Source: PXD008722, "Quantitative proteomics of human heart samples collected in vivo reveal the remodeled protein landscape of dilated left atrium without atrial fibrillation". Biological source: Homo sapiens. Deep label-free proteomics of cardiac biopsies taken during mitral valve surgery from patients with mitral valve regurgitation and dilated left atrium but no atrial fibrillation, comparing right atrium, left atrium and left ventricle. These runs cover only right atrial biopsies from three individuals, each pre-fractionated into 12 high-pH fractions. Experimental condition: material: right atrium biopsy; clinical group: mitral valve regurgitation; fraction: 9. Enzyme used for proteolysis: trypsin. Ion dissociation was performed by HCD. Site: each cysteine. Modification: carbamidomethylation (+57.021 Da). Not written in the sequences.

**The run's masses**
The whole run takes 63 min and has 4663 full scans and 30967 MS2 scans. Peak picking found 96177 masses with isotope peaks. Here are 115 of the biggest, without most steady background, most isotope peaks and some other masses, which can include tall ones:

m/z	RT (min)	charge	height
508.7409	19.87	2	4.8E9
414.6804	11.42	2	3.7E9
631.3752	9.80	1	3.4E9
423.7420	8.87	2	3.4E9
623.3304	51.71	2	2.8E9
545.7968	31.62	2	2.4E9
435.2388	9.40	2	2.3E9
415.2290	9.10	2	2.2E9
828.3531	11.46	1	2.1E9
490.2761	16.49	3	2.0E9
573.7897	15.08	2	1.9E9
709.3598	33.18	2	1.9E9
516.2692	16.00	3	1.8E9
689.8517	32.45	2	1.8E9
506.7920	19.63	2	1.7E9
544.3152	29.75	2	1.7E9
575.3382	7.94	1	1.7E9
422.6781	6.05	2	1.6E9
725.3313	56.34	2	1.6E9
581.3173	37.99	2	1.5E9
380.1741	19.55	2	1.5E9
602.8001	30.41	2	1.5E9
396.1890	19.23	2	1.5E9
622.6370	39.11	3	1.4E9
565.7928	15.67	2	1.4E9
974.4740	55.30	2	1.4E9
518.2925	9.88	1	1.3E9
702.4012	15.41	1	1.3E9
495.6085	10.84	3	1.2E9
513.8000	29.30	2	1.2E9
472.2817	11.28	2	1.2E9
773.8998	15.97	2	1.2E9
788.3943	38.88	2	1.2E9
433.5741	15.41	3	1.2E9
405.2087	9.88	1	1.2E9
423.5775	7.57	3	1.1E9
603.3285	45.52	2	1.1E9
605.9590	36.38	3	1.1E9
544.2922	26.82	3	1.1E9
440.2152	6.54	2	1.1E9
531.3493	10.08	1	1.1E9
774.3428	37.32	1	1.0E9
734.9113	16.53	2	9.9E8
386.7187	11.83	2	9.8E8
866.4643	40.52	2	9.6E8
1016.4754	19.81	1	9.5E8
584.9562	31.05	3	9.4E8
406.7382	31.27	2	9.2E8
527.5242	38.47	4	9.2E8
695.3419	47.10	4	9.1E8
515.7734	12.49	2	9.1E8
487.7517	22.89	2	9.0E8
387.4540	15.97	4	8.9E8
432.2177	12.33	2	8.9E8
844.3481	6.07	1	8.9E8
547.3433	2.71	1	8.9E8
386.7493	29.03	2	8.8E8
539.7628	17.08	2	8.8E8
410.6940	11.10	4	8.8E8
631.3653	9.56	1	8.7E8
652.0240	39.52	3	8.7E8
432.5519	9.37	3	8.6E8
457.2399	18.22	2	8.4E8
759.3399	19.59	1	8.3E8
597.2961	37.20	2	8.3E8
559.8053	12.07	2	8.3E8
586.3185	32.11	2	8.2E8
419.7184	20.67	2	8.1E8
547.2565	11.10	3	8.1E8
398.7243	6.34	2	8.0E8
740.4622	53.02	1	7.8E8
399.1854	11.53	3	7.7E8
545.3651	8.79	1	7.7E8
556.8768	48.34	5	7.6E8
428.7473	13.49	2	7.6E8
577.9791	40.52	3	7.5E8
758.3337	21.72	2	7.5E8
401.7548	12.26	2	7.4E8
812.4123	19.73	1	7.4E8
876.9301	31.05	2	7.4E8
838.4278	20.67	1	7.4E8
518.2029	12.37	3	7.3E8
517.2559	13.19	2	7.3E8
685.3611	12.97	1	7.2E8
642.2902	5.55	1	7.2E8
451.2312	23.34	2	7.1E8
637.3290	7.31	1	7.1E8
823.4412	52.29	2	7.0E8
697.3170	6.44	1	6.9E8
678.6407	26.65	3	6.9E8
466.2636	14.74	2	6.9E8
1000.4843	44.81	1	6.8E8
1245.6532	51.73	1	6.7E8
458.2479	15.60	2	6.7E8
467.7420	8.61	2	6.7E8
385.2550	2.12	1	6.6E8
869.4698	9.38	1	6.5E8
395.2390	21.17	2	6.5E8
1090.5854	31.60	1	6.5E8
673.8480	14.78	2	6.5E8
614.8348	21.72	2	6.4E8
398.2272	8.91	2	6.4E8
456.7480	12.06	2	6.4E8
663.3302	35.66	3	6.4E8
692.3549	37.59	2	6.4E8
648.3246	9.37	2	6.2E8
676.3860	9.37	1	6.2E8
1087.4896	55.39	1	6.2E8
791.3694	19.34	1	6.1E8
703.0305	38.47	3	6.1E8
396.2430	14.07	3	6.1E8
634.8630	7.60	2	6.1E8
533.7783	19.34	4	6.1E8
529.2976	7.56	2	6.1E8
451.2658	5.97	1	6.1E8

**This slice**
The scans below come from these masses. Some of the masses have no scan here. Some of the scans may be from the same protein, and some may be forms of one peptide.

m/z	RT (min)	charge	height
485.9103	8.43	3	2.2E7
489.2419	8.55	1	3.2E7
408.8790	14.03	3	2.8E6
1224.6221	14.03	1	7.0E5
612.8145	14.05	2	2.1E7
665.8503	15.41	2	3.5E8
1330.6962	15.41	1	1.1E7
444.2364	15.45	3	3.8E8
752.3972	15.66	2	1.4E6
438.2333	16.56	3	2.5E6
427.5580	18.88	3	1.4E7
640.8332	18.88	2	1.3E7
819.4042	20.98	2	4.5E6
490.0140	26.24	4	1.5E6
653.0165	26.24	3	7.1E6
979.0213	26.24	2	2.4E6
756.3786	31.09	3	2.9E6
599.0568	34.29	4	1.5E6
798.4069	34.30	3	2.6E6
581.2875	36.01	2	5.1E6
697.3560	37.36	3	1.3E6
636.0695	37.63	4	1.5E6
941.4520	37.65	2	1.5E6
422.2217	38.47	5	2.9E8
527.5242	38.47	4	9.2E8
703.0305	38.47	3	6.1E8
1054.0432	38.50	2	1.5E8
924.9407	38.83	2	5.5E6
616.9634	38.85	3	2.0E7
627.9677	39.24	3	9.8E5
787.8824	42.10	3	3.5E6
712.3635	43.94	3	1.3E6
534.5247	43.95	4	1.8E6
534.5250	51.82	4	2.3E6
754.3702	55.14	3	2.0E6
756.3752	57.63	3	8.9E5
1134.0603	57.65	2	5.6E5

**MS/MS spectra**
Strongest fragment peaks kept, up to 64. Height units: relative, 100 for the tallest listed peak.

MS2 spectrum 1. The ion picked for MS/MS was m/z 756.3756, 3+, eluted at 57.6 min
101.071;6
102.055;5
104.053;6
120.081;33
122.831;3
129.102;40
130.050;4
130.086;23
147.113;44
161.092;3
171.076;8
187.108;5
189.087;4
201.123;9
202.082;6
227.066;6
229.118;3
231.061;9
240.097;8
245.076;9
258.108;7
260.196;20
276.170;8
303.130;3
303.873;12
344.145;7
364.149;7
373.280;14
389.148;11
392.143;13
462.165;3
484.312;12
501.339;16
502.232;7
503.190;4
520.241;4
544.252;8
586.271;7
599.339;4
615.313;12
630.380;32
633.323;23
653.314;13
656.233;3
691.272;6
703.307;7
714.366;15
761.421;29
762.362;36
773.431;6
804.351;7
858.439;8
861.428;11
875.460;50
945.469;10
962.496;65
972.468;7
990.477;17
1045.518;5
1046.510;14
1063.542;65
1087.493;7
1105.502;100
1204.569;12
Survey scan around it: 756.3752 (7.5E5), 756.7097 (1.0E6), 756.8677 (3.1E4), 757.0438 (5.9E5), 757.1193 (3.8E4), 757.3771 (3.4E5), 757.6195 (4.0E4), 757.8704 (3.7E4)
Fragment annotation: y1+ 147.113, y2+ 260.196, y3+ 373.280, y4+ 501.339, y5+ 630.380, y6+ 761.421, y8+ 962.496, y9+ 1063.542, b2+ 245.076, b3+ 392.143, b4+ 520.241, b5+ 633.323, b6+ 762.362, b8+ 990.477, b9+ 1105.502, b10+ 1204.569, b11++ 653.314, y1-H2O+ 129.102, y1-NH3+ 130.086, y4-NH3+ 484.312, y8-NH3+ 945.469, y9-NH3+ 1046.510, b2-H2O+ 227.066, b4-H2O+ 502.232, b5-H2O+ 615.313, b8-H2O+ 972.468, b9-H2O+ 1087.493, b9-H2O++ 544.252, a3+ 364.149, TS-CO internal 161.092, TS-H2O internal 171.076, TS internal 189.087, VT internal 201.123, SN internal 202.082, LD internal 229.118, DD internal 231.061, EQ-H2O internal 240.097, EQ internal 258.108, FK internal 276.170, TSN internal 303.130, LDD internal 344.145, MEQ internal 389.148, SNME internal 462.165, NMEQ internal 503.190, immonium Q 101.071, immonium E 102.055, immonium M 104.053, immonium F 120.081
Best candidate: [Formyl]-SEFKLELDDVTSNMEQIIK
Confidence: 0.80
Competing matches: S[Formyl]EFKLELDDVTSNMEQIIK - 0.10
The doubt is over which residue is modified.
Protein: Myosin-6 (MYH6, P13533) (or a close relative)

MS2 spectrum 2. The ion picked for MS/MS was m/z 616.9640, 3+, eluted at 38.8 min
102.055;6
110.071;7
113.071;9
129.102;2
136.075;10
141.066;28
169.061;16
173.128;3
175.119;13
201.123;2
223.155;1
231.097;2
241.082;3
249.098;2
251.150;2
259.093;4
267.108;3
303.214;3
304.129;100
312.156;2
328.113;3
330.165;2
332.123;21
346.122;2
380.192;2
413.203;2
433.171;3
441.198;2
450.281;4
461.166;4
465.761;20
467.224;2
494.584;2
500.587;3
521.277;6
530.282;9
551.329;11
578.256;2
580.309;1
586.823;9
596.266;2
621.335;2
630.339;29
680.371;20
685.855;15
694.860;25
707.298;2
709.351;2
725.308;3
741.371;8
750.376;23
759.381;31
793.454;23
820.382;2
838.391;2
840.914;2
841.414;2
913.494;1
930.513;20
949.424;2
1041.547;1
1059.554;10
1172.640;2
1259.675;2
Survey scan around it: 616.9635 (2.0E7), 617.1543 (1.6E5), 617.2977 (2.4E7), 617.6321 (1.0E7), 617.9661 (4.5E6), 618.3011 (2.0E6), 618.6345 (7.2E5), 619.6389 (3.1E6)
Fragment annotation: y1+ 175.119, y2+ 303.214, y3+ 450.281, y4+ 551.329, y5+ 680.371, y6+ 793.454, y7+ 930.513, y7++ 465.761, y8+ 1059.554, y8++ 530.282, y9+ 1172.640, y9++ 586.823, y10+ 1259.675, y10++ 630.339, y11++ 694.860, y12++ 759.381, y13++ 840.914, b2+ 169.061, b3+ 332.123, b4+ 461.166, y7-NH3+ 913.494, y8-H2O+ 1041.547, y8-H2O++ 521.277, y10-H2O++ 621.335, y11-H2O++ 685.855, y12-H2O++ 750.376, a2+ 141.066, a3+ 304.129, a4+ 433.171, SL-CO internal 173.128, SL internal 201.123, HL-CO internal 223.155, ET internal 231.097, EE-H2O internal 241.082, EH-H2O internal 249.098, HL internal 251.150, EE internal 259.093, EH internal 267.108, ESL-H2O internal 312.156, EES-H2O internal 328.113, ESL internal 330.165, EES internal 346.122, LEH internal 380.192, SLEH internal 467.224, immonium E 102.055, immonium H 110.071, immonium Y 136.075, y13++ isotope 841.414
Best candidate: N[Ammonia-loss]AYEESLEHLETFKR
Confidence: 0.75
Competing matches: something else - 0.25
Protein: Myosin-6 (MYH6, P13533) (or a close relative), if the peptide is right

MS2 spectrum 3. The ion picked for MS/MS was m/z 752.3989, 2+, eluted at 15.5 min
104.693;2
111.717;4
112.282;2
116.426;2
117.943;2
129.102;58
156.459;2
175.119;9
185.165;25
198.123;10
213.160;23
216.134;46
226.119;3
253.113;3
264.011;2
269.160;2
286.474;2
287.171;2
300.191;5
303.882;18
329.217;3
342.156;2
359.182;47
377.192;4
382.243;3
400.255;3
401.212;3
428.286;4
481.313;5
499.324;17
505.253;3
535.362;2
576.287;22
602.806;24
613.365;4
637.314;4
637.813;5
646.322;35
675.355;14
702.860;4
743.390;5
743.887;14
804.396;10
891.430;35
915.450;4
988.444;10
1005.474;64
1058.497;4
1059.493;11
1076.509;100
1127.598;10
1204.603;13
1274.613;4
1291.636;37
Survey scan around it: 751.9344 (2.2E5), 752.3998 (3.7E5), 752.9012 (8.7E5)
Fragment annotation: y1+ 175.119, y2+ 377.192, y3+ 505.253, y4+ 576.287, y5+ 675.355, y6+ 804.396, y7+ 891.430, y8+ 1005.474, y9+ 1076.509, y10+ 1204.603, y10++ 602.806, y11+ 1291.636, y11++ 646.322, y12++ 702.860, b2+ 213.160, b3+ 300.191, b4+ 428.286, b5+ 499.324, b6+ 613.365, b11+ 1127.598, y2-H2O+ 359.182, y8-NH3+ 988.444, y9-H2O+ 1058.497, y9-NH3+ 1059.493, y11-NH3+ 1274.613, y11-H2O++ 637.314, y11-NH3++ 637.813, b5-H2O+ 481.313, a2+ 185.165, prec-H2O++ 743.390, prec-NH3++ 743.887, SK-H2O internal 198.123, SK internal 216.134, SKA-H2O internal 269.160, SKA internal 287.171, LSK internal 329.217, LSKA internal 400.255, SKAN internal 401.212
Best candidate: VLSKANSEVAQW[Oxidation]R
Confidence: 0.90
Competing matches: none close
Protein: Myosin-6 (MYH6, P13533) (or a close relative)

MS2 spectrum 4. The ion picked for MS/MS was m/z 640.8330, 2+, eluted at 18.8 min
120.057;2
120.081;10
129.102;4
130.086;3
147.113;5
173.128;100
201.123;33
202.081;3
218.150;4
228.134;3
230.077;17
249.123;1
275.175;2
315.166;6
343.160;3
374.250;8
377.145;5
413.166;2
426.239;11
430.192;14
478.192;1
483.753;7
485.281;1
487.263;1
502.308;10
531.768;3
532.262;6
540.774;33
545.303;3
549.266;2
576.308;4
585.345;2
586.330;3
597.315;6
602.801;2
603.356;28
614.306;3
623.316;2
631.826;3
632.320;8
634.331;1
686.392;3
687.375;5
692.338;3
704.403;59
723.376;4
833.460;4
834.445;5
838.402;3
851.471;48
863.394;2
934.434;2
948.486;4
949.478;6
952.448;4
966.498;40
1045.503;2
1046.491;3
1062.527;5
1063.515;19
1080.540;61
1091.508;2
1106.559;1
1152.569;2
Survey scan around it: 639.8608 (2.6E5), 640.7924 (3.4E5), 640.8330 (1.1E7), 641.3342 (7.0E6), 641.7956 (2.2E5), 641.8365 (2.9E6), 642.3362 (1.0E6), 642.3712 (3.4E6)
Fragment annotation: y1+ 147.113, y2+ 218.150, y3+ 374.250, y4+ 502.308, y5+ 603.356, y6+ 704.403, y7+ 851.471, y7++ 426.239, y8+ 966.498, y8++ 483.753, y9+ 1080.540, y9++ 540.774, y10++ 597.315, b2+ 201.123, b3+ 315.166, b4+ 430.192, b9+ 1063.515, b9++ 532.262, y1-H2O+ 129.102, y1-NH3+ 130.086, y4-NH3+ 485.281, y5-H2O+ 585.345, y5-NH3+ 586.330, y6-H2O+ 686.392, y6-NH3+ 687.375, y7-H2O+ 833.460, y7-NH3+ 834.445, y8-H2O+ 948.486, y8-NH3+ 949.478, y9-H2O+ 1062.527, y9-H2O++ 531.768, b4-NH3+ 413.166, b9-H2O+ 1045.503, b9-NH3+ 1046.491, a2+ 173.128, prec-H2O++ 631.826, prec-NH3++ 632.320, ND-CO internal 202.081, LN internal 228.134, ND internal 230.077, FT internal 249.123, LND internal 343.160, NDF internal 377.145, NDFT internal 478.192, TTQR internal 487.263, immonium F 120.081
Best candidate: SLNDFTTQRAK
Confidence: 0.99
Competing matches: none close
Protein: Myosin-6 (MYH6, P13533)

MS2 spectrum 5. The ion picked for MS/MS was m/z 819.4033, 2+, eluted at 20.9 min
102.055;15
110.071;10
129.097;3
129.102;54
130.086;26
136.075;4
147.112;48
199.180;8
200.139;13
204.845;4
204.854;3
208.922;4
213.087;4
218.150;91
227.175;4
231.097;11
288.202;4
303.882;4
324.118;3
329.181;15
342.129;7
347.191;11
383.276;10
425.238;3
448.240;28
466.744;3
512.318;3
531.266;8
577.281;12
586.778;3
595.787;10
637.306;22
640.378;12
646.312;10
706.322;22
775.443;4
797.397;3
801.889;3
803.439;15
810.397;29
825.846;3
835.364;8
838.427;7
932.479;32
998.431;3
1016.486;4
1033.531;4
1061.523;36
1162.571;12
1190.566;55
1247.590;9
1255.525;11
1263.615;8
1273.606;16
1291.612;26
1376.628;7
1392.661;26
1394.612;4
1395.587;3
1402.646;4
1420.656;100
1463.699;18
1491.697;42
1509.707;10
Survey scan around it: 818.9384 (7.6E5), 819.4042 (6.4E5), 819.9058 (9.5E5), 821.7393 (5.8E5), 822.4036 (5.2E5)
Fragment annotation: y1+ 147.112, y2+ 218.150, y3+ 347.191, y4+ 448.240, y5+ 577.281, y6+ 706.322, y7+ 835.364, y8+ 998.431, y10+ 1255.525, b2+ 227.175, b3+ 383.276, b4+ 512.318, b5+ 640.378, b6+ 803.439, b7+ 932.479, b7++ 466.744, b8+ 1061.523, b8++ 531.266, b9+ 1190.566, b9++ 595.787, b10+ 1291.612, b10++ 646.312, b11+ 1420.656, b12+ 1491.697, y1-H2O+ 129.102, y1-NH3+ 130.086, y2-H2O+ 200.139, y3-H2O+ 329.181, y11-NH3+ 1394.612, b9-H2O++ 586.778, b10-H2O+ 1273.606, b10-H2O++ 637.306, b11-H2O+ 1402.646, a2+ 199.180, a6+ 775.443, a8+ 1033.531, a9+ 1162.571, a10+ 1263.615, a11+ 1392.661, a12+ 1463.699, prec-H2O++ 810.397, ET-H2O internal 213.087, ET internal 231.097, immonium E 102.055, immonium Y 136.075
Best candidate: LLREQYEEETEAK
Confidence: 0.99
Competing matches: none close
Protein: Myosin-6 (MYH6, P13533) (or a close relative)

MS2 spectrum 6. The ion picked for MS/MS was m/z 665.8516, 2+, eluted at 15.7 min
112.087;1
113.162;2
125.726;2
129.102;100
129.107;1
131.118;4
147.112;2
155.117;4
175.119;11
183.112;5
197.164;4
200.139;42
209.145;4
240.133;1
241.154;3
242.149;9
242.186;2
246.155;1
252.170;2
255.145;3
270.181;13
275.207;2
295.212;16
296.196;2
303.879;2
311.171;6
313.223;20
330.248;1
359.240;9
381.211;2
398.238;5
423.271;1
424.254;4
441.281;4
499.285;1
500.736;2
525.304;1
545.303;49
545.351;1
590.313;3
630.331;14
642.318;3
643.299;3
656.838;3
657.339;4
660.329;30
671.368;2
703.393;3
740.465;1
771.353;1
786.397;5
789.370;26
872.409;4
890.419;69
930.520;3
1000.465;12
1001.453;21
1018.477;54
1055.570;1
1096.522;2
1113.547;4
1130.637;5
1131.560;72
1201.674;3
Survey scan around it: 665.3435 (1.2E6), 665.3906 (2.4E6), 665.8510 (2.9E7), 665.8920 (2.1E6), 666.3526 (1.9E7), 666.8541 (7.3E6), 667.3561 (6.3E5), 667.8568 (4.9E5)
Fragment annotation: y1+ 175.119, y2+ 246.155, y3+ 359.240, y5+ 545.303, y6+ 660.329, y7+ 789.370, y8+ 890.419, y9+ 1018.477, y10+ 1131.560, y11++ 630.331, b2+ 200.139, b3+ 313.223, b4+ 441.281, b6+ 671.368, b7+ 786.397, y6-H2O+ 642.318, y6-NH3+ 643.299, y8-H2O+ 872.409, y9-H2O+ 1000.465, y9-NH3+ 1001.453, y9-H2O++ 500.736, y10-H2O+ 1113.547, b2-NH3+ 183.112, b3-H2O+ 295.212, b3-NH3+ 296.196, b4-H2O+ 423.271, b4-NH3+ 424.254, b5-NH3+ 525.304, prec-NH3++ 657.339, LQ internal 242.149, KL internal 242.186, immonium R-NH3 112.087
Best candidate: AKLQTEN[Deamidated]GELAR
Confidence: 0.99
Competing matches: none close
Protein: Myosin-6 (MYH6, P13533)

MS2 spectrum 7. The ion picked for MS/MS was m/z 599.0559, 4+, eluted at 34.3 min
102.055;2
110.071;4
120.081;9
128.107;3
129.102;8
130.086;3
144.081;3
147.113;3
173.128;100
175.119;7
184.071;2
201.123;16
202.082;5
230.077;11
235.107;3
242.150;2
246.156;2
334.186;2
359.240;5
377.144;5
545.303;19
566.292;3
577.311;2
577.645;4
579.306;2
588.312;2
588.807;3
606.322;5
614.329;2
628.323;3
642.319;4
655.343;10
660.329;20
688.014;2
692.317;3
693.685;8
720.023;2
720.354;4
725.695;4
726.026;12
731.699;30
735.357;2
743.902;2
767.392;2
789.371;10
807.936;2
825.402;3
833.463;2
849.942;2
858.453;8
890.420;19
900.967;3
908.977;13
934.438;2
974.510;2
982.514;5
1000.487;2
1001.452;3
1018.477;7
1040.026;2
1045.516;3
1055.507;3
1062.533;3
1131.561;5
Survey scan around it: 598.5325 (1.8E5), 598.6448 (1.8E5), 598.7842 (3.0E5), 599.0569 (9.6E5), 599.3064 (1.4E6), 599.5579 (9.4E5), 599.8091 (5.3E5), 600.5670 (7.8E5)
Against scan 6, the neutral mass is about 1062.51 Da heavier. Recurring here: scan 6's y2+, y3+, y5+, y6+, y7+, y8+, y9+ and y10+.
Fragment annotation: y1+ 175.119, y2+ 246.156, y3+ 359.240, y5+ 545.303, y6+ 660.329, y7+ 789.371, y8+ 890.420, y9+ 1018.477, y10+ 1131.561, y13++ 743.902, y14++ 807.936, y15++ 858.453, y16++ 908.977, y16+++ 606.322, y17++ 982.514, y17+++ 655.343, y18++ 1040.026, y18+++ 693.685, y19+++ 731.699, b2+ 201.123, y6-H2O+ 642.319, y9-NH3+ 1001.452, y15-NH3++ 849.942, a2+ 173.128, ND-CO internal 202.082, ND internal 230.077, LQ internal 242.150, NDF internal 377.144, immonium E 102.055, immonium F 120.081
Best candidate: SLNDFTTQRAKLQTEN[Deamidated]GELAR
Confidence: 0.99
Competing matches: none close
Protein: Myosin-6 (MYH6, P13533)

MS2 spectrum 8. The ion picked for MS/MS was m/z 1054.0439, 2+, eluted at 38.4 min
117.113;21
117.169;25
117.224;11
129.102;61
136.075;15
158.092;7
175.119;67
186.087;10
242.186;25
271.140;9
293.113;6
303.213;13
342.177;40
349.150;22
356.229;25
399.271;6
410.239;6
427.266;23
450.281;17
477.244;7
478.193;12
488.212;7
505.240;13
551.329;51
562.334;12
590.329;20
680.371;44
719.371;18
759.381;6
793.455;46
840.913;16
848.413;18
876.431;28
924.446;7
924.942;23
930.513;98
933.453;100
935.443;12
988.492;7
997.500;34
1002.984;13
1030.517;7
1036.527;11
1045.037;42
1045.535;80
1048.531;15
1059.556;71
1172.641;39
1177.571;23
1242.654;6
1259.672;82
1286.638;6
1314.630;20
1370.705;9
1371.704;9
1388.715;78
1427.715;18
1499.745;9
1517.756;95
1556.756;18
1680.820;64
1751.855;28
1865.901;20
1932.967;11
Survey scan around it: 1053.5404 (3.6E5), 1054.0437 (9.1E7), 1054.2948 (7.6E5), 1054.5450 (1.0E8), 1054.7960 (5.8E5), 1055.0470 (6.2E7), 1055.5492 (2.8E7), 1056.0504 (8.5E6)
Fragment annotation: y1+ 175.119, y2+ 303.213, y3+ 450.281, y4+ 551.329, y5+ 680.371, y6+ 793.455, y7+ 930.513, y8+ 1059.556, y9+ 1172.641, y10+ 1259.672, y11+ 1388.715, y12+ 1517.756, y12++ 759.381, y13+ 1680.820, y13++ 840.913, y14+ 1751.855, y14++ 876.431, y15+ 1865.901, y15++ 933.453, y16++ 997.500, b2+ 242.186, b3+ 356.229, b4+ 427.266, b5+ 590.329, b6+ 719.371, b7+ 848.413, b8+ 935.443, b9+ 1048.531, b10+ 1177.571, b11+ 1314.630, b12+ 1427.715, b13+ 1556.756, b16+ 1932.967, y1-NH3+ 158.092, y10-NH3+ 1242.654, y11-H2O+ 1370.705, y12-H2O+ 1499.745, y15-H2O++ 924.446, y15-NH3++ 924.942, y16-H2O++ 988.492, b4-NH3+ 410.239, b9-H2O+ 1030.517, a4+ 399.271, a5+ 562.334, a11+ 1286.638, prec-H2O++ 1045.037, prec-NH3++ 1045.535, NA internal 186.087, YE internal 293.113, NAY internal 349.150, KNAY internal 477.244, NAYE internal 478.193, immonium Y 136.075, y11-H2O+ isotope 1371.704
Best candidate: LKNAYEESLEHLETFKR
Confidence: 0.99
Competing matches: none close
Protein: Myosin-6 (MYH6, P13533) (or a close relative)

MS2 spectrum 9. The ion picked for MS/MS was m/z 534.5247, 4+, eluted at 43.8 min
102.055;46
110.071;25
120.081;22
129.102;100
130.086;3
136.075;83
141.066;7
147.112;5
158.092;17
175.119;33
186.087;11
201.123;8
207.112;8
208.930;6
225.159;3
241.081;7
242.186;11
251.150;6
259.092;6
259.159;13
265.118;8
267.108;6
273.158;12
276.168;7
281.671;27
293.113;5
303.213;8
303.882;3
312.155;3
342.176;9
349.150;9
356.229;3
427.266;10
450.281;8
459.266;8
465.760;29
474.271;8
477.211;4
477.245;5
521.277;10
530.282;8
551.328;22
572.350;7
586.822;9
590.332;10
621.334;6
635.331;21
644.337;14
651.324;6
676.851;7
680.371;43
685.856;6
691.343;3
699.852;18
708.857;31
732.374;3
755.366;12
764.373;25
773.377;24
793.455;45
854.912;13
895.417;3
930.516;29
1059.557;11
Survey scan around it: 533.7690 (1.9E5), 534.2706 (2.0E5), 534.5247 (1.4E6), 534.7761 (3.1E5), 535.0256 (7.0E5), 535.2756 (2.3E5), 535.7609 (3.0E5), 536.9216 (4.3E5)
Compared with scan 8, the neutral mass is about 28.00 Da heavier. The peaks in common include that scan's y1+, y2+, y3+, y4+, y5+, y6+, y7+ and y8+. Moved by the same mass, divided by the ion's charge: scan 8's y12++ to 773.377, y13++ to 854.912.
Fragment annotation: y1+ 175.119, y2+ 303.213, y3+ 450.281, y4+ 551.328, y4++ 276.168, y5+ 680.371, y6+ 793.455, y7+ 930.516, y7++ 465.760, y8+ 1059.557, y8++ 530.282, y9++ 586.822, y10++ 644.337, y11++ 708.857, y12++ 773.377, y13++ 854.912, b2+ 242.186, b3+ 356.229, b4+ 427.266, b5+ 590.332, y1-NH3+ 158.092, y8-H2O++ 521.277, y10-H2O++ 635.331, y11-H2O++ 699.852, y12-H2O++ 764.373, b2-NH3+ 225.159, NA internal 186.087, EE-H2O internal 241.081, HL internal 251.150, EE internal 259.092, YE-CO internal 265.118, EH internal 267.108, YE internal 293.113, NAY internal 349.150, KNAY internal 477.245, immonium E 102.055, immonium H 110.071, immonium F 120.081, immonium Y 136.075
Best candidate: LKNAYEES[Formyl]LEHLETFKR
Confidence: 0.90
Competing matches: none close
Protein: Myosin-6 (MYH6, P13533) (or a close relative)

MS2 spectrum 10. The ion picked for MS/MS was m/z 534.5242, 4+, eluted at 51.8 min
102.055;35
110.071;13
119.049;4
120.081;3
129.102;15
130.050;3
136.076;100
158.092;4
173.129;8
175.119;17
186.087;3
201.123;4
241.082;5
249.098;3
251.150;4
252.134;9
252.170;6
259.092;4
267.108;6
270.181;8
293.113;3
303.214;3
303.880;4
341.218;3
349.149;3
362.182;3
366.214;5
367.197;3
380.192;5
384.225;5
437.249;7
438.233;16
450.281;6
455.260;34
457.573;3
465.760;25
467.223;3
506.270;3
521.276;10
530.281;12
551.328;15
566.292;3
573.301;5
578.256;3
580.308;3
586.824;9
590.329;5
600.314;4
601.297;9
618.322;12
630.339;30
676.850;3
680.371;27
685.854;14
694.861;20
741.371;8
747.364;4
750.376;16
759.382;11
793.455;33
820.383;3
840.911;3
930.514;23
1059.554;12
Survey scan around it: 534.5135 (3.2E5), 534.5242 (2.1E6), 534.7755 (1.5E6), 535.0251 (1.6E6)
Same precursor as scan 9, but 8 min later. A modification may sit on another residue here, which would move the fragments between the two sites. Shared peaks include scan 9's y4+, y5+, y6+, y7+, y7++, y8+, y8++ and y9++.
Fragment annotation: y1+ 175.119, y2+ 303.214, y3+ 450.281, y4+ 551.328, y5+ 680.371, y6+ 793.455, y7+ 930.514, y7++ 465.760, y8+ 1059.554, y8++ 530.281, y9++ 586.824, y10++ 630.339, y11++ 694.861, y12++ 759.382, y13++ 840.911, b2+ 270.181, b3+ 384.225, b4+ 455.260, b5+ 618.322, b6+ 747.364, y1-NH3+ 158.092, y8-H2O++ 521.276, y11-H2O++ 685.854, y12-H2O++ 750.376, b2-H2O+ 252.170, b3-H2O+ 366.214, b3-NH3+ 367.197, b4-H2O+ 437.249, b4-NH3+ 438.233, b5-H2O+ 600.314, b5-NH3+ 601.297, a5+ 590.329, SL-CO internal 173.129, NA internal 186.087, SL internal 201.123, EE-H2O internal 241.082, EH-H2O internal 249.098, HL internal 251.150, EE internal 259.092, EH internal 267.108, YE internal 293.113, NAY internal 349.149, LEH-H2O internal 362.182, LEH internal 380.192, SLEH internal 467.223, immonium E 102.055, immonium H 110.071, immonium F 120.081, immonium Y 136.076
Best candidate: [Formyl]-LKNAYEESLEHLETFKR
Confidence: 0.90
Competing matches: none close
Protein: Myosin-6 (MYH6, P13533) (or a close relative)

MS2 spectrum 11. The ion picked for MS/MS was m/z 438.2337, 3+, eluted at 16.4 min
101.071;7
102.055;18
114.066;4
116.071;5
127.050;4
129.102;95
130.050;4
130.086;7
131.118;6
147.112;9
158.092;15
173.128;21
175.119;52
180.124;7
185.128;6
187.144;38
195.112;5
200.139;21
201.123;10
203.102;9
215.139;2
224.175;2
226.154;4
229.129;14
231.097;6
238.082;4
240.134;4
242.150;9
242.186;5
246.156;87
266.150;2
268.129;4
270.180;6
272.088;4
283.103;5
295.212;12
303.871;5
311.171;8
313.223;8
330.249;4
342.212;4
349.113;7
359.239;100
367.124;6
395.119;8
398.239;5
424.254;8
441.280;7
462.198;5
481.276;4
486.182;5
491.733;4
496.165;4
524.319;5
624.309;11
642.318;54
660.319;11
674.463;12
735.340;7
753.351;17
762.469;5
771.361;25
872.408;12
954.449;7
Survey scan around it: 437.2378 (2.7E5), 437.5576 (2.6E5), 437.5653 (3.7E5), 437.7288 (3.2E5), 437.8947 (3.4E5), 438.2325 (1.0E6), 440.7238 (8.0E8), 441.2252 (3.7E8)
Against scan 6, the neutral mass is about 18.01 Da lighter. Recurring here: scan 6's b2+, b3+, b4+, y1+, y2+ and y3+. Shifted by that mass: scan 6's y6+ to 642.318, y7+ to 771.361, y8+ to 872.408.
Fragment annotation: y1+ 175.119, y2+ 246.156, y3+ 359.239, y3++ 180.124, y6+ 642.318, y7+ 771.361, y8+ 872.408, b2+ 200.139, b3+ 313.223, b4+ 441.280, b9+ 954.449, y1-NH3+ 158.092, y2-NH3+ 229.129, y3-NH3+ 342.212, y6-H2O+ 624.309, y7-H2O+ 753.351, y9-H2O++ 491.733, b3-H2O+ 295.212, b4-NH3+ 424.254, b5-H2O+ 524.319, LA internal 185.128, TE-CO internal 203.102, TE internal 231.097, LQ internal 242.150, KL internal 242.186, immonium Q 101.071, immonium E 102.055
Best candidate: AKLQTEN[Ammonia-loss]GELAR
Confidence: 0.70
Competing matches: something else - 0.30
Protein: Myosin-6 (MYH6, P13533), if the peptide is right

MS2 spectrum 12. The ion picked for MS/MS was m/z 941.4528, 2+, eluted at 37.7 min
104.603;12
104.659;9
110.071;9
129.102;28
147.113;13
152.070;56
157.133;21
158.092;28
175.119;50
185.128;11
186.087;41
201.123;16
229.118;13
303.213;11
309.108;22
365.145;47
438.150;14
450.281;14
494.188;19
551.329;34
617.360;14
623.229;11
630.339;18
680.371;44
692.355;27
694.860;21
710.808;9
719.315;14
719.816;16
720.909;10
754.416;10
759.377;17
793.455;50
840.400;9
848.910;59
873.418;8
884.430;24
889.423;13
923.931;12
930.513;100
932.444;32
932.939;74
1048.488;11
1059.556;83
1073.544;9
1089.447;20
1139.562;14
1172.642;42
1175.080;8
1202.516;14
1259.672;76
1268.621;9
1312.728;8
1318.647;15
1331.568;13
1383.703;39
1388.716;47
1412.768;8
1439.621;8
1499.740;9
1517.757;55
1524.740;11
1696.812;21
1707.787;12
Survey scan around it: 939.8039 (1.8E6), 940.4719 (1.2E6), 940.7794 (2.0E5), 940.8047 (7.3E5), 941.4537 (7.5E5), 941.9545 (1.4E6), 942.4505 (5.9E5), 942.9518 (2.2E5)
Fragment annotation: no ion series assigned
Best candidate: unknown

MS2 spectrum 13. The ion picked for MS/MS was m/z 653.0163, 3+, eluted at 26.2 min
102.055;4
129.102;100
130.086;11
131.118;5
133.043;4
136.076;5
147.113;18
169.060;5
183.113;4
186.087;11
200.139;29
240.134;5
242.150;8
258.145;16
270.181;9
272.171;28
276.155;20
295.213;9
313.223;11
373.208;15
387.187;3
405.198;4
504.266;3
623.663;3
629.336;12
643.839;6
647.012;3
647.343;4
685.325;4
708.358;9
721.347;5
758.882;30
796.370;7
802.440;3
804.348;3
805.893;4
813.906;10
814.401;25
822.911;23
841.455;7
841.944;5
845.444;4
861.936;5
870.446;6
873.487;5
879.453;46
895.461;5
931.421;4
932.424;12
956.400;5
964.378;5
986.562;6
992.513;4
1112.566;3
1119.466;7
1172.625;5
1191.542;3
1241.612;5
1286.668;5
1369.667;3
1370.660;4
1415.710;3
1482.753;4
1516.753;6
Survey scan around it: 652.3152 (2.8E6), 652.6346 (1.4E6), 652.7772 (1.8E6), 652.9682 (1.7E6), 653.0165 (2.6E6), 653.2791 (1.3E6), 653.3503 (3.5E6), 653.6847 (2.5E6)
Compared with scan 6, this peptide measures about 626.34 Da heavier. Shared peaks include that scan's b2+ and b3+. Moved by the same mass: scan 6's y6+ to 1286.668 (y11+ here), y7+ to 1415.710 (y12+ here), y8+ to 1516.753 (y13+ here).
Fragment annotation: y1+ 147.113, y2+ 276.155, y3+ 405.198, y6+ 802.440, y8+ 986.562, y10+ 1172.625, y11+ 1286.668, y11++ 643.839, y12+ 1415.710, y12++ 708.358, y13+ 1516.753, y13++ 758.882, y14++ 822.911, y15++ 879.453, y16+++ 629.336, b2+ 200.139, b3+ 313.223, y1-H2O+ 129.102, y1-NH3+ 130.086, y2-H2O+ 258.145, y3-H2O+ 387.187, y14-H2O++ 813.906, y14-NH3++ 814.401, y15-H2O++ 870.446, b2-NH3+ 183.113, b3-H2O+ 295.213, prec-H2O+++ 647.012, prec-NH3+++ 647.343, LQ internal 242.150, immonium E 102.055
Best candidate: AKLQTENGELARQLEEK
Confidence: 0.99
Competing matches: none close
Protein: Myosin-6 (MYH6, P13533)

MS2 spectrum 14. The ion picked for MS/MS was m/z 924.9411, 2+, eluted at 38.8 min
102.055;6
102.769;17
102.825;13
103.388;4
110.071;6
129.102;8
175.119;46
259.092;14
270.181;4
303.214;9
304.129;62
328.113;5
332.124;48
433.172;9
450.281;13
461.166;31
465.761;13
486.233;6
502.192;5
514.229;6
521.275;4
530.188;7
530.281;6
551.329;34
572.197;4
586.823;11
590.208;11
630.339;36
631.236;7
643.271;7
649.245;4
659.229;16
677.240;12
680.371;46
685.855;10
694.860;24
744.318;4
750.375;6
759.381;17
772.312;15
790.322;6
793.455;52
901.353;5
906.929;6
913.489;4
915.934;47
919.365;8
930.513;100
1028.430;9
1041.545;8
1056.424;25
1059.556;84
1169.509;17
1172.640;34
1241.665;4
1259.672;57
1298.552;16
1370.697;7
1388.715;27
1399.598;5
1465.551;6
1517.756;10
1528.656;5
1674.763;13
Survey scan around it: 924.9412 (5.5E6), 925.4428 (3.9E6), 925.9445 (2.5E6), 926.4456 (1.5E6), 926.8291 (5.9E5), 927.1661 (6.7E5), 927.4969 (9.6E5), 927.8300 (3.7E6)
Relative to scan 8, the neutral mass is about 258.21 Da lighter. The peaks in common include that scan's y6+, y7+, y8+, y9+, y10+, y11+, y12+ and y12++. Moved by the same mass: scan 8's b5+ to 332.124 (b3+ here), b6+ to 461.166 (b4+ here), b7+ to 590.208 (b5+ here), b8+ to 677.240 (b6+ here), b9+ to 790.322 (b7+ here).
Fragment annotation: y1+ 175.119, y2+ 303.214, y3+ 450.281, y4+ 551.329, y5+ 680.371, y6+ 793.455, y7+ 930.513, y7++ 465.761, y8+ 1059.556, y8++ 530.281, y9+ 1172.640, y9++ 586.823, y10+ 1259.672, y10++ 630.339, y11+ 1388.715, y11++ 694.860, y12+ 1517.756, y12++ 759.381, b3+ 332.124, b4+ 461.166, b5+ 590.208, b6+ 677.240, b7+ 790.322, b8+ 919.365, b9+ 1056.424, b10+ 1169.509, b11+ 1298.552, b12+ 1399.598, b14+ 1674.763, y7-NH3+ 913.489, y8-H2O+ 1041.545, y8-H2O++ 521.275, y10-H2O+ 1241.665, y11-H2O+ 1370.697, y11-H2O++ 685.855, y12-H2O++ 750.375, b5-H2O+ 572.197, b6-H2O+ 659.229, b7-H2O+ 772.312, b8-H2O+ 901.353, b13-H2O+ 1528.656, a3+ 304.129, a4+ 433.172, a6+ 649.245, a9+ 1028.430, prec-H2O++ 915.934, EE internal 259.092, immonium E 102.055, immonium H 110.071
Best candidate: N[Ammonia-loss]AYEESLEHLETFKR
Confidence: 0.70
Competing matches: something else - 0.30
Protein: Myosin-6 (MYH6, P13533) (or a close relative), if the peptide is right

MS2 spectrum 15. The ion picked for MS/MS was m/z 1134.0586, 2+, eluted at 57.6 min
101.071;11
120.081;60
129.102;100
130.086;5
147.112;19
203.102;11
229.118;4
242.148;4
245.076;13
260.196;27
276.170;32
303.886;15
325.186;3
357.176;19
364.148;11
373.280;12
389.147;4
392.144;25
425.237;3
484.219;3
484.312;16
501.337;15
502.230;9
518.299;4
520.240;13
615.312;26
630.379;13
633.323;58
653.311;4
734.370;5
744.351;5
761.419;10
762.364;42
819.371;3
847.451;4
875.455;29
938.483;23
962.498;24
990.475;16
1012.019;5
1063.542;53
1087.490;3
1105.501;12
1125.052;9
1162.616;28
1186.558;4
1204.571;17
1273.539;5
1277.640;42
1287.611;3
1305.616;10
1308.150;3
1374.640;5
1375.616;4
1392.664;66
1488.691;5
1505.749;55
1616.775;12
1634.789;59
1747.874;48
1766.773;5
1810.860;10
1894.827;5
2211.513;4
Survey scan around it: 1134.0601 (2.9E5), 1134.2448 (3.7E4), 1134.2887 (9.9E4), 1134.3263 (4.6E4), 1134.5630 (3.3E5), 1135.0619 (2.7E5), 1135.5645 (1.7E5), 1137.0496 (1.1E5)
Fragment annotation: y1+ 147.112, y2+ 260.196, y3+ 373.280, y4+ 501.337, y5+ 630.379, y6+ 761.419, y8+ 962.498, y9+ 1063.542, y10+ 1162.616, y11+ 1277.640, y13+ 1505.749, y14+ 1634.789, y15+ 1747.874, y16++ 938.483, y17++ 1012.019, b2+ 245.076, b3+ 392.144, b4+ 520.240, b5+ 633.323, b6+ 762.364, b7+ 875.455, b8+ 990.475, b9+ 1105.501, b10+ 1204.571, b11+ 1305.616, b11++ 653.311, b14++ 819.371, b15+ 1766.773, b16+ 1894.827, y1-H2O+ 129.102, y1-NH3+ 130.086, y4-NH3+ 484.312, y14-H2O+ 1616.775, b4-H2O+ 502.230, b5-H2O+ 615.312, b6-H2O+ 744.351, b9-H2O+ 1087.490, b10-H2O+ 1186.558, b11-H2O+ 1287.611, b12-H2O+ 1374.640, b12-NH3+ 1375.616, b13-H2O+ 1488.691, a3+ 364.148, a6+ 734.370, a7+ 847.451, prec-H2O++ 1125.052, LD internal 229.118, QI internal 242.148, FK internal 276.170, MEQ internal 389.147, EFKL internal 518.299, immonium Q 101.071, immonium F 120.081
Best candidate: [Formyl]-SEFKLELDDVTSNMEQIIK
Confidence: 0.55
Competing matches: S[Formyl]EFKLELDDVTSNMEQIIK - 0.35; something else - 0.10
The doubt is over which residue is modified.
Protein: Myosin-6 (MYH6, P13533) (or a close relative)

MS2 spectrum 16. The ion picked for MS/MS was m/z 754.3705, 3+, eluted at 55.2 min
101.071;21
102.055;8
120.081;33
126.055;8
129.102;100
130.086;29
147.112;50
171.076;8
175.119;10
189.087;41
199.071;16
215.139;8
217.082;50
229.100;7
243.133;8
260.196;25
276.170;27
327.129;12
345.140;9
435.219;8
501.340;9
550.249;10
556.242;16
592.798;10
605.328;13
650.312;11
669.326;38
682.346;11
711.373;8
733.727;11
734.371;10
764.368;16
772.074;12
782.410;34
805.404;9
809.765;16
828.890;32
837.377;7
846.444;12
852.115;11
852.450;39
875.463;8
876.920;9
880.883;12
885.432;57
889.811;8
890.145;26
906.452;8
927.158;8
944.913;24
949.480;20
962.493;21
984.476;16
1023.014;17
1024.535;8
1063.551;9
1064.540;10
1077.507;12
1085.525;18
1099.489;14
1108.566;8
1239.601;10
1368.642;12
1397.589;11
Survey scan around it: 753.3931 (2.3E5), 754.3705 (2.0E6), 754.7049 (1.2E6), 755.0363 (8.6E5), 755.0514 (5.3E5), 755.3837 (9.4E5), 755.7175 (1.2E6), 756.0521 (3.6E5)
Fragment annotation: no ion series assigned
Best candidate: no peptide assigned

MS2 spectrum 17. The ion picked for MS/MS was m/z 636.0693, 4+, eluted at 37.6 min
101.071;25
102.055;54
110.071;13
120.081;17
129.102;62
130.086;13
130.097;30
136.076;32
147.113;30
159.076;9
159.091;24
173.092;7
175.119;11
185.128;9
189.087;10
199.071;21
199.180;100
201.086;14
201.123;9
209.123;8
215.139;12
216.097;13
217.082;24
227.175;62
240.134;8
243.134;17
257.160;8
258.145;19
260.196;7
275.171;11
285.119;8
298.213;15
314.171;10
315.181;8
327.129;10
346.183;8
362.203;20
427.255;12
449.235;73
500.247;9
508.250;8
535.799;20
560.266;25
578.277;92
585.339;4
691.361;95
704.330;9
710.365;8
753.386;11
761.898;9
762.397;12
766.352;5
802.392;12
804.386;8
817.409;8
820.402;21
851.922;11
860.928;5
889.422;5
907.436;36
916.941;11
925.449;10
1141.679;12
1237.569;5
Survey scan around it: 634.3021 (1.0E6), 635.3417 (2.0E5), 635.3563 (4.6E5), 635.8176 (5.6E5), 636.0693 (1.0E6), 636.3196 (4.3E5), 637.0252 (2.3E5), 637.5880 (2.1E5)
Fragment annotation: y1+ 147.113, y2+ 275.171, y3+ 362.203, y4+ 449.235, y5+ 578.277, y6+ 691.361, y6++ 346.183, y7+ 820.402, y8+ 907.436, b2+ 227.175, b3+ 298.213, b4+ 427.255, b12++ 753.386, b13++ 817.409, b14++ 860.928, b15++ 925.449, y1-H2O+ 129.102, y1-NH3+ 130.086, y2-H2O+ 257.160, y2-NH3+ 258.145, y3-NH3++ 173.092, y5-H2O+ 560.266, y7-H2O+ 802.392, y8-H2O+ 889.422, b14-H2O++ 851.922, b15-NH3++ 916.941, a2+ 199.180, LA internal 185.128, ES-CO internal 189.087, ES-H2O internal 199.071, AE internal 201.086, EL-CO internal 215.139, SQ internal 216.097, ES internal 217.082, EL internal 243.134, LAE internal 314.171, WK internal 315.181, LAEW internal 500.247, immonium Q 101.071, immonium E 102.055, immonium Y 136.076, immonium W 159.091
Best candidate: ILAEWKQKYEESQSELESSQK with an M+1 precursor
Confidence: 0.99
Competing matches: none close
Protein: Myosin-6 (MYH6, P13533) (or a close relative)

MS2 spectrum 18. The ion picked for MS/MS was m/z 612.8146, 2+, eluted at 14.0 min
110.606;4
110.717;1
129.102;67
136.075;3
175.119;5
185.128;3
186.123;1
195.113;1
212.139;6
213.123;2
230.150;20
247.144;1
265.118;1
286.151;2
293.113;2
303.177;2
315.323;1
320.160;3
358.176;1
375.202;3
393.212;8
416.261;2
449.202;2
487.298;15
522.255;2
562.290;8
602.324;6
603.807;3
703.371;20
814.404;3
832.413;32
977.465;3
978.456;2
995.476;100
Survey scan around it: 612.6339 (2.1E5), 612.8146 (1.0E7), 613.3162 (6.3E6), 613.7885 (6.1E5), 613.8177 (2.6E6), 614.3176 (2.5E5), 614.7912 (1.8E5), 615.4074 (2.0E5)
Fragment annotation: y1+ 175.119, y2+ 303.177, y3+ 416.261, y4+ 487.298, y5+ 602.324, y6+ 703.371, y7+ 832.413, y8+ 995.476, y9++ 562.290, b2+ 230.150, b3+ 393.212, b4+ 522.255, y2-NH3+ 286.151, y7-H2O+ 814.404, y8-H2O+ 977.465, y8-NH3+ 978.456, b2-H2O+ 212.139, b2-NH3+ 213.123, b3-H2O+ 375.202, prec-H2O++ 603.807, AI internal 185.128, YE-CO internal 265.118, YE internal 293.113, immonium Y 136.075
Best candidate: TKYETDAIQR
Confidence: 0.99
Competing matches: none close
Protein: Myosin-6 (MYH6, P13533) (or a close relative)

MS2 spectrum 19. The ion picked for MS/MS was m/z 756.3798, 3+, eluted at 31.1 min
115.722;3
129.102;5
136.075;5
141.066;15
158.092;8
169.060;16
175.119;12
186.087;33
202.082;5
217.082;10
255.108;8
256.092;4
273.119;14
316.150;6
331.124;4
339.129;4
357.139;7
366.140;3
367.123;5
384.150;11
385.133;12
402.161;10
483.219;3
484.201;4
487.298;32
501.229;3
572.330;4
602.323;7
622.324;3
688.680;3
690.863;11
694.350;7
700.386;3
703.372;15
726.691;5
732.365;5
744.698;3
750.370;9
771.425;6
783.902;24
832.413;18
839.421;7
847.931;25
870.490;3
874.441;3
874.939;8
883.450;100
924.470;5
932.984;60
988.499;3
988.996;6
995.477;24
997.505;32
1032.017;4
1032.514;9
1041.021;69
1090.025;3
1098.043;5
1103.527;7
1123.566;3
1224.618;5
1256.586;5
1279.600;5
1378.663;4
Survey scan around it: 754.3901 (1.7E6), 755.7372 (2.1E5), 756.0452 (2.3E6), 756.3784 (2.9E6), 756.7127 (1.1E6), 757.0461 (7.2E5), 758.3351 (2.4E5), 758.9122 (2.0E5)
Fragment annotation: y1+ 175.119, y4+ 487.298, y5+ 602.323, y6+ 703.372, y7+ 832.413, y8+ 995.477, y9+ 1123.566, y10+ 1224.618, y11++ 690.863, y12++ 783.902, y13++ 847.931, y14++ 883.450, y15++ 932.984, y16++ 997.505, y17++ 1041.021, y17+++ 694.350, y18++ 1098.043, y18+++ 732.365, b2+ 186.087, b3+ 273.119, b4+ 402.161, b5+ 501.229, y13-NH3++ 839.421, y14-H2O++ 874.441, y14-NH3++ 874.939, y15-NH3++ 924.470, y16-H2O++ 988.499, y16-NH3++ 988.996, y17-H2O++ 1032.017, y17-NH3++ 1032.514, b2-NH3+ 169.060, b3-H2O+ 255.108, b3-NH3+ 256.092, b4-H2O+ 384.150, b4-NH3+ 385.133, b5-H2O+ 483.219, b5-NH3+ 484.201, a2+ 158.092, prec-NH3+++ 750.370, NS internal 202.082, SE internal 217.082, SEV internal 316.150, NSE internal 331.124, WRTK internal 572.330, immonium Y 136.075
Best candidate: ANSEVAQWRTKYETDAIQR with an M+1 precursor
Confidence: 0.99
Competing matches: none close
Protein: Myosin-6 (MYH6, P13533) (or a close relative)

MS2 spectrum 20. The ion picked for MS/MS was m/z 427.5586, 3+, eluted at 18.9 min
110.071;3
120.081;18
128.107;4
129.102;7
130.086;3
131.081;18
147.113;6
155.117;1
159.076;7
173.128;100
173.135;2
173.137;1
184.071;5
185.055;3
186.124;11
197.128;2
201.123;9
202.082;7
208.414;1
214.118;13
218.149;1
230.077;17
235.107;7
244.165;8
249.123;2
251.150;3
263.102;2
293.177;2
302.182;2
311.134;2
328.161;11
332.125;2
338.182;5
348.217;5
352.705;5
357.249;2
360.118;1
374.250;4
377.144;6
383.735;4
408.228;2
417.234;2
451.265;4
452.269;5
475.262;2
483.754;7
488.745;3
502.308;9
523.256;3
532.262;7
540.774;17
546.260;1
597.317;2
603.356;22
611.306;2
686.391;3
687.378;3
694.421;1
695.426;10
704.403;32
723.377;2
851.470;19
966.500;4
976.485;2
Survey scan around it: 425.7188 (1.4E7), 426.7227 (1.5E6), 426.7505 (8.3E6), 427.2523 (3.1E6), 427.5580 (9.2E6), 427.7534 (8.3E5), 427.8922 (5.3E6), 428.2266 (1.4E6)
The same neutral mass as scan 4, at another charge and at about the same time. Recurring here: that scan's y4+, y5+, y6+, y7+, y8+, y8++, y9++ and y10++.
Fragment annotation: y1+ 147.113, y2+ 218.149, y3+ 374.250, y4+ 502.308, y5+ 603.356, y5++ 302.182, y6+ 704.403, y6++ 352.705, y7+ 851.470, y8+ 966.500, y8++ 483.754, y9++ 540.774, y10++ 597.317, b2+ 201.123, b9++ 532.262, y1-H2O+ 129.102, y1-NH3+ 130.086, y5-H2O++ 293.177, y6-H2O+ 686.391, y6-NH3+ 687.378, y7-H2O++ 417.234, b9-H2O++ 523.256, a2+ 173.128, ND-CO internal 202.082, ND internal 230.077, DF-CO internal 235.107, FT internal 249.123, DF internal 263.102, NDF internal 377.144, immonium F 120.081
Best candidate: SLNDFTTQRAK
Confidence: 0.99
Competing matches: none close
Protein: Myosin-6 (MYH6, P13533)

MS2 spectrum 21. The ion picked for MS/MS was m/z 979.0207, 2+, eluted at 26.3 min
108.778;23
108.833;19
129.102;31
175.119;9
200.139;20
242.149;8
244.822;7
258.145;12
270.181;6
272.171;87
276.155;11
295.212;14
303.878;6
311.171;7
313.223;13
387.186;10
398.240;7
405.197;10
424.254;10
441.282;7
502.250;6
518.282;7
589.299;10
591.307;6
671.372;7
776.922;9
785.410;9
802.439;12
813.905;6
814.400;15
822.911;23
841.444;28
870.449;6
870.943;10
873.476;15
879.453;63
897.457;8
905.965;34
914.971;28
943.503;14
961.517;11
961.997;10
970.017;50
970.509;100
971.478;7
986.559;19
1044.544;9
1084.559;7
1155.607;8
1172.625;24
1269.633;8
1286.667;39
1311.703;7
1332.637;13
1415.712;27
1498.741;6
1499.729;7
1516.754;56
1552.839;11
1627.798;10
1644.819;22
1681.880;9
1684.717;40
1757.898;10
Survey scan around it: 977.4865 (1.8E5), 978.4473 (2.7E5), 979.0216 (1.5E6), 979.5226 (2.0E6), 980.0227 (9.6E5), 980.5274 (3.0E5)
The same neutral mass as scan 13, in a different charge state and at about the same time. Recurring here: that scan's y6+, y8+, y10+, y11+, y12+, y13+, y14++ and y15++.
Fragment annotation: y2+ 276.155, y3+ 405.197, y4+ 518.282, y6+ 802.439, y7+ 873.476, y8+ 986.559, y10+ 1172.625, y11+ 1286.667, y12+ 1415.712, y13+ 1516.754, y14+ 1644.819, y14++ 822.911, y15+ 1757.898, y15++ 879.453, y16++ 943.503, b2+ 200.139, b3+ 313.223, b4+ 441.282, b6+ 671.372, b7+ 785.410, b9+ 971.478, b10+ 1084.559, b11+ 1155.607, b12+ 1311.703, b14+ 1552.839, b14++ 776.922, b15+ 1681.880, b15++ 841.444, b16++ 905.965, y1-H2O+ 129.102, y2-H2O+ 258.145, y3-H2O+ 387.186, y11-NH3+ 1269.633, y13-H2O+ 1498.741, y13-NH3+ 1499.729, y14-NH3+ 1627.798, y14-H2O++ 813.905, y14-NH3++ 814.400, y15-H2O++ 870.449, y15-NH3++ 870.943, b3-H2O+ 295.212, b4-NH3+ 424.254, b16-NH3++ 897.457, prec-H2O++ 970.017, prec-NH3++ 970.509, LQ internal 242.149
Best candidate: AKLQTENGELARQLEEK
Confidence: 0.99
Competing matches: none close
Protein: Myosin-6 (MYH6, P13533)

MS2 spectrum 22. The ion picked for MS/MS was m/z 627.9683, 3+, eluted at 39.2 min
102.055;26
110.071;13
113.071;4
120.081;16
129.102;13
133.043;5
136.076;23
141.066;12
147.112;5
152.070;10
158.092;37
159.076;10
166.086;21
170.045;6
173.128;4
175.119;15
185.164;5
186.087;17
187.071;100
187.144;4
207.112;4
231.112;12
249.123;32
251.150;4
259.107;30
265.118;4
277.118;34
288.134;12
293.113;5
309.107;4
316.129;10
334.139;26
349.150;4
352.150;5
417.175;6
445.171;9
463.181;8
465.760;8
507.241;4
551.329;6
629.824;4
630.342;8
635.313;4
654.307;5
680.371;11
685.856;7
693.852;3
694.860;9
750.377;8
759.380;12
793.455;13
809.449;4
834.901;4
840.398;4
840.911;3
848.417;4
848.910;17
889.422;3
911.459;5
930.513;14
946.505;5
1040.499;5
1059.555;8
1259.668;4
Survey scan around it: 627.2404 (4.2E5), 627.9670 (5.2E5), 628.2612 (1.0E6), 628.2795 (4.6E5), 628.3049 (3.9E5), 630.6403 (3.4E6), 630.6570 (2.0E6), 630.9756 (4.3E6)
Fragment annotation: no ion series assigned
Best candidate: not identified

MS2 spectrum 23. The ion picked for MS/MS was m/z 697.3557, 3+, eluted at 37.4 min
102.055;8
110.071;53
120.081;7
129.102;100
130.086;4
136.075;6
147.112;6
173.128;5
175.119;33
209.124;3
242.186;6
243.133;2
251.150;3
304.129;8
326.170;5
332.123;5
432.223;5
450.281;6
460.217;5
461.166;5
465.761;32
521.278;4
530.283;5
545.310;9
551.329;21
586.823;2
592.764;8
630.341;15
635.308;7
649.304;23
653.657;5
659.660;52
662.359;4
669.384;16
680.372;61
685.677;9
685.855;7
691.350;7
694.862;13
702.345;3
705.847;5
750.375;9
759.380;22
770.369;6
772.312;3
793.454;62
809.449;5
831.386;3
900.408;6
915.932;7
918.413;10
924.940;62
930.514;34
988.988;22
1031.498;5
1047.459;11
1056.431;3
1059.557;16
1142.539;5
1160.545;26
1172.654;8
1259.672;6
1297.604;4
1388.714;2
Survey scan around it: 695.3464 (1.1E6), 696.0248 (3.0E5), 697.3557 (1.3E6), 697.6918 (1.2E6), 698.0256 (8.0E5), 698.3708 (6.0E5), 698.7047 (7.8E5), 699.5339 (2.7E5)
Compared with scan 8, the neutral mass is about 17.03 Da lighter. Recurring here: scan 8's y4+, y5+, y6+, y7+, y8+, y10+, y11+ and y12++. Shifted by that mass: scan 8's b6+ to 702.345, b7+ to 831.386, b8+ to 918.413, b9+ to 1031.498, b10+ to 1160.545.
Fragment annotation: y1+ 175.119, y3+ 450.281, y4+ 551.329, y5+ 680.372, y6+ 793.454, y7+ 930.514, y7++ 465.761, y8+ 1059.557, y8++ 530.283, y9++ 586.823, y10+ 1259.672, y10++ 630.341, y11+ 1388.714, y11++ 694.862, y12++ 759.380, y15++ 924.940, y16++ 988.988, y16+++ 659.660, b2+ 242.186, b6+ 702.345, b7+ 831.386, b8+ 918.413, b9+ 1031.498, b10+ 1160.545, b11+ 1297.604, b11++ 649.304, b12++ 705.847, b13++ 770.369, y5-H2O+ 662.359, y8-H2O++ 521.278, y11-H2O++ 685.855, y12-H2O++ 750.375, y15-H2O++ 915.932, b8-H2O+ 900.408, b10-H2O+ 1142.539, prec-H2O+++ 691.350, LE internal 243.133, HL internal 251.150, N[Ammonia-loss]AY internal 332.123, KN[Ammonia-loss]AY internal 460.217, N[Ammonia-loss]AYE internal 461.166, immonium E 102.055, immonium H 110.071, immonium F 120.081, immonium Y 136.075
Best candidate: LKN[Ammonia-loss]AYEESLEHLETFKR
Confidence: 0.70
Competing matches: something else - 0.30
Protein: Myosin-6 (MYH6, P13533) (or a close relative), if the peptide is right

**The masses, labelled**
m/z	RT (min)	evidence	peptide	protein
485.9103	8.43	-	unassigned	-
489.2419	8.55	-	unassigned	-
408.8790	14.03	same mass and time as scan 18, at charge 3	TKYETDAIQR	MYH6 (or a close relative)
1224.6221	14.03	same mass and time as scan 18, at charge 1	TKYETDAIQR	MYH6 (or a close relative)
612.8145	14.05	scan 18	TKYETDAIQR	MYH6 (or a close relative)
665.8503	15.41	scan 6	AKLQTEN[Deamidated]GELAR	MYH6
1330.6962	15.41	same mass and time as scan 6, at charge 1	AKLQTEN[Deamidated]GELAR	MYH6
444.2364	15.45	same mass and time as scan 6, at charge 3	AKLQTEN[Deamidated]GELAR	MYH6
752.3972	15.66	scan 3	VLSKANSEVAQW[Oxidation]R	MYH6 (or a close relative)
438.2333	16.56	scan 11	AKLQTEN[Ammonia-loss]GELAR (uncertain)	MYH6, if the peptide is right
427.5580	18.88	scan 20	SLNDFTTQRAK	MYH6
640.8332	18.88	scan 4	SLNDFTTQRAK	MYH6
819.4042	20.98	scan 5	LLREQYEEETEAK	MYH6 (or a close relative)
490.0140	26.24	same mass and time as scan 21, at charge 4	AKLQTENGELARQLEEK	MYH6
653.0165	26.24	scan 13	AKLQTENGELARQLEEK	MYH6
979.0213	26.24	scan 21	AKLQTENGELARQLEEK	MYH6
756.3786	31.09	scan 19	ANSEVAQWRTKYETDAIQR with an M+1 precursor	MYH6 (or a close relative)
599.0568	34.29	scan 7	SLNDFTTQRAKLQTEN[Deamidated]GELAR	MYH6
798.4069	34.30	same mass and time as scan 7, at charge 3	SLNDFTTQRAKLQTEN[Deamidated]GELAR	MYH6
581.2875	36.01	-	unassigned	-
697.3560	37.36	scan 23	LKN[Ammonia-loss]AYEESLEHLETFKR (uncertain)	MYH6 (or a close relative), if the peptide is right
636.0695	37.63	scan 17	ILAEWKQKYEESQSELESSQK with an M+1 precursor	MYH6 (or a close relative)
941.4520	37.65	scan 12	unassigned	-
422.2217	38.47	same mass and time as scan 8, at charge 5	LKNAYEESLEHLETFKR	MYH6 (or a close relative)
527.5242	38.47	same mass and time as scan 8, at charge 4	LKNAYEESLEHLETFKR	MYH6 (or a close relative)
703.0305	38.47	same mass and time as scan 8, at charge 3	LKNAYEESLEHLETFKR	MYH6 (or a close relative)
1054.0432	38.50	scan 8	LKNAYEESLEHLETFKR	MYH6 (or a close relative)
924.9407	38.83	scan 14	N[Ammonia-loss]AYEESLEHLETFKR (uncertain)	MYH6 (or a close relative), if the peptide is right
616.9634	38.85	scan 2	N[Ammonia-loss]AYEESLEHLETFKR (uncertain)	MYH6 (or a close relative), if the peptide is right
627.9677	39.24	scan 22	unassigned	-
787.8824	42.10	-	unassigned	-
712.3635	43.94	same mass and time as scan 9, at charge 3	LKNAYEES[Formyl]LEHLETFKR	MYH6 (or a close relative)
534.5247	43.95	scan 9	LKNAYEES[Formyl]LEHLETFKR	MYH6 (or a close relative)
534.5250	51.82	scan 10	[Formyl]-LKNAYEESLEHLETFKR	MYH6 (or a close relative)
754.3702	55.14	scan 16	unassigned	-
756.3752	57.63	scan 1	[Formyl]-SEFKLELDDVTSNMEQIIK (site uncertain)	MYH6 (or a close relative)
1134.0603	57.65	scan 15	[Formyl]-SEFKLELDDVTSNMEQIIK (site uncertain)	MYH6 (or a close relative)

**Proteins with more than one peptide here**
- Scans 1, 3, 4, 5, 6, 7, 8, 9, 10, 13, 15, 17, 18, 19, 20 and 21: 11 peptides of Myosin-6 (MYH6, P13533). These scans cover residues 1224-1242, 1271-1296, 1344-1356, 1362-1384, 1454-1474 and 1486-1502 of its 1939 residues. 7 of the peptides could also come from a close relative. Scans 2, 11, 14 and 23 may belong here too.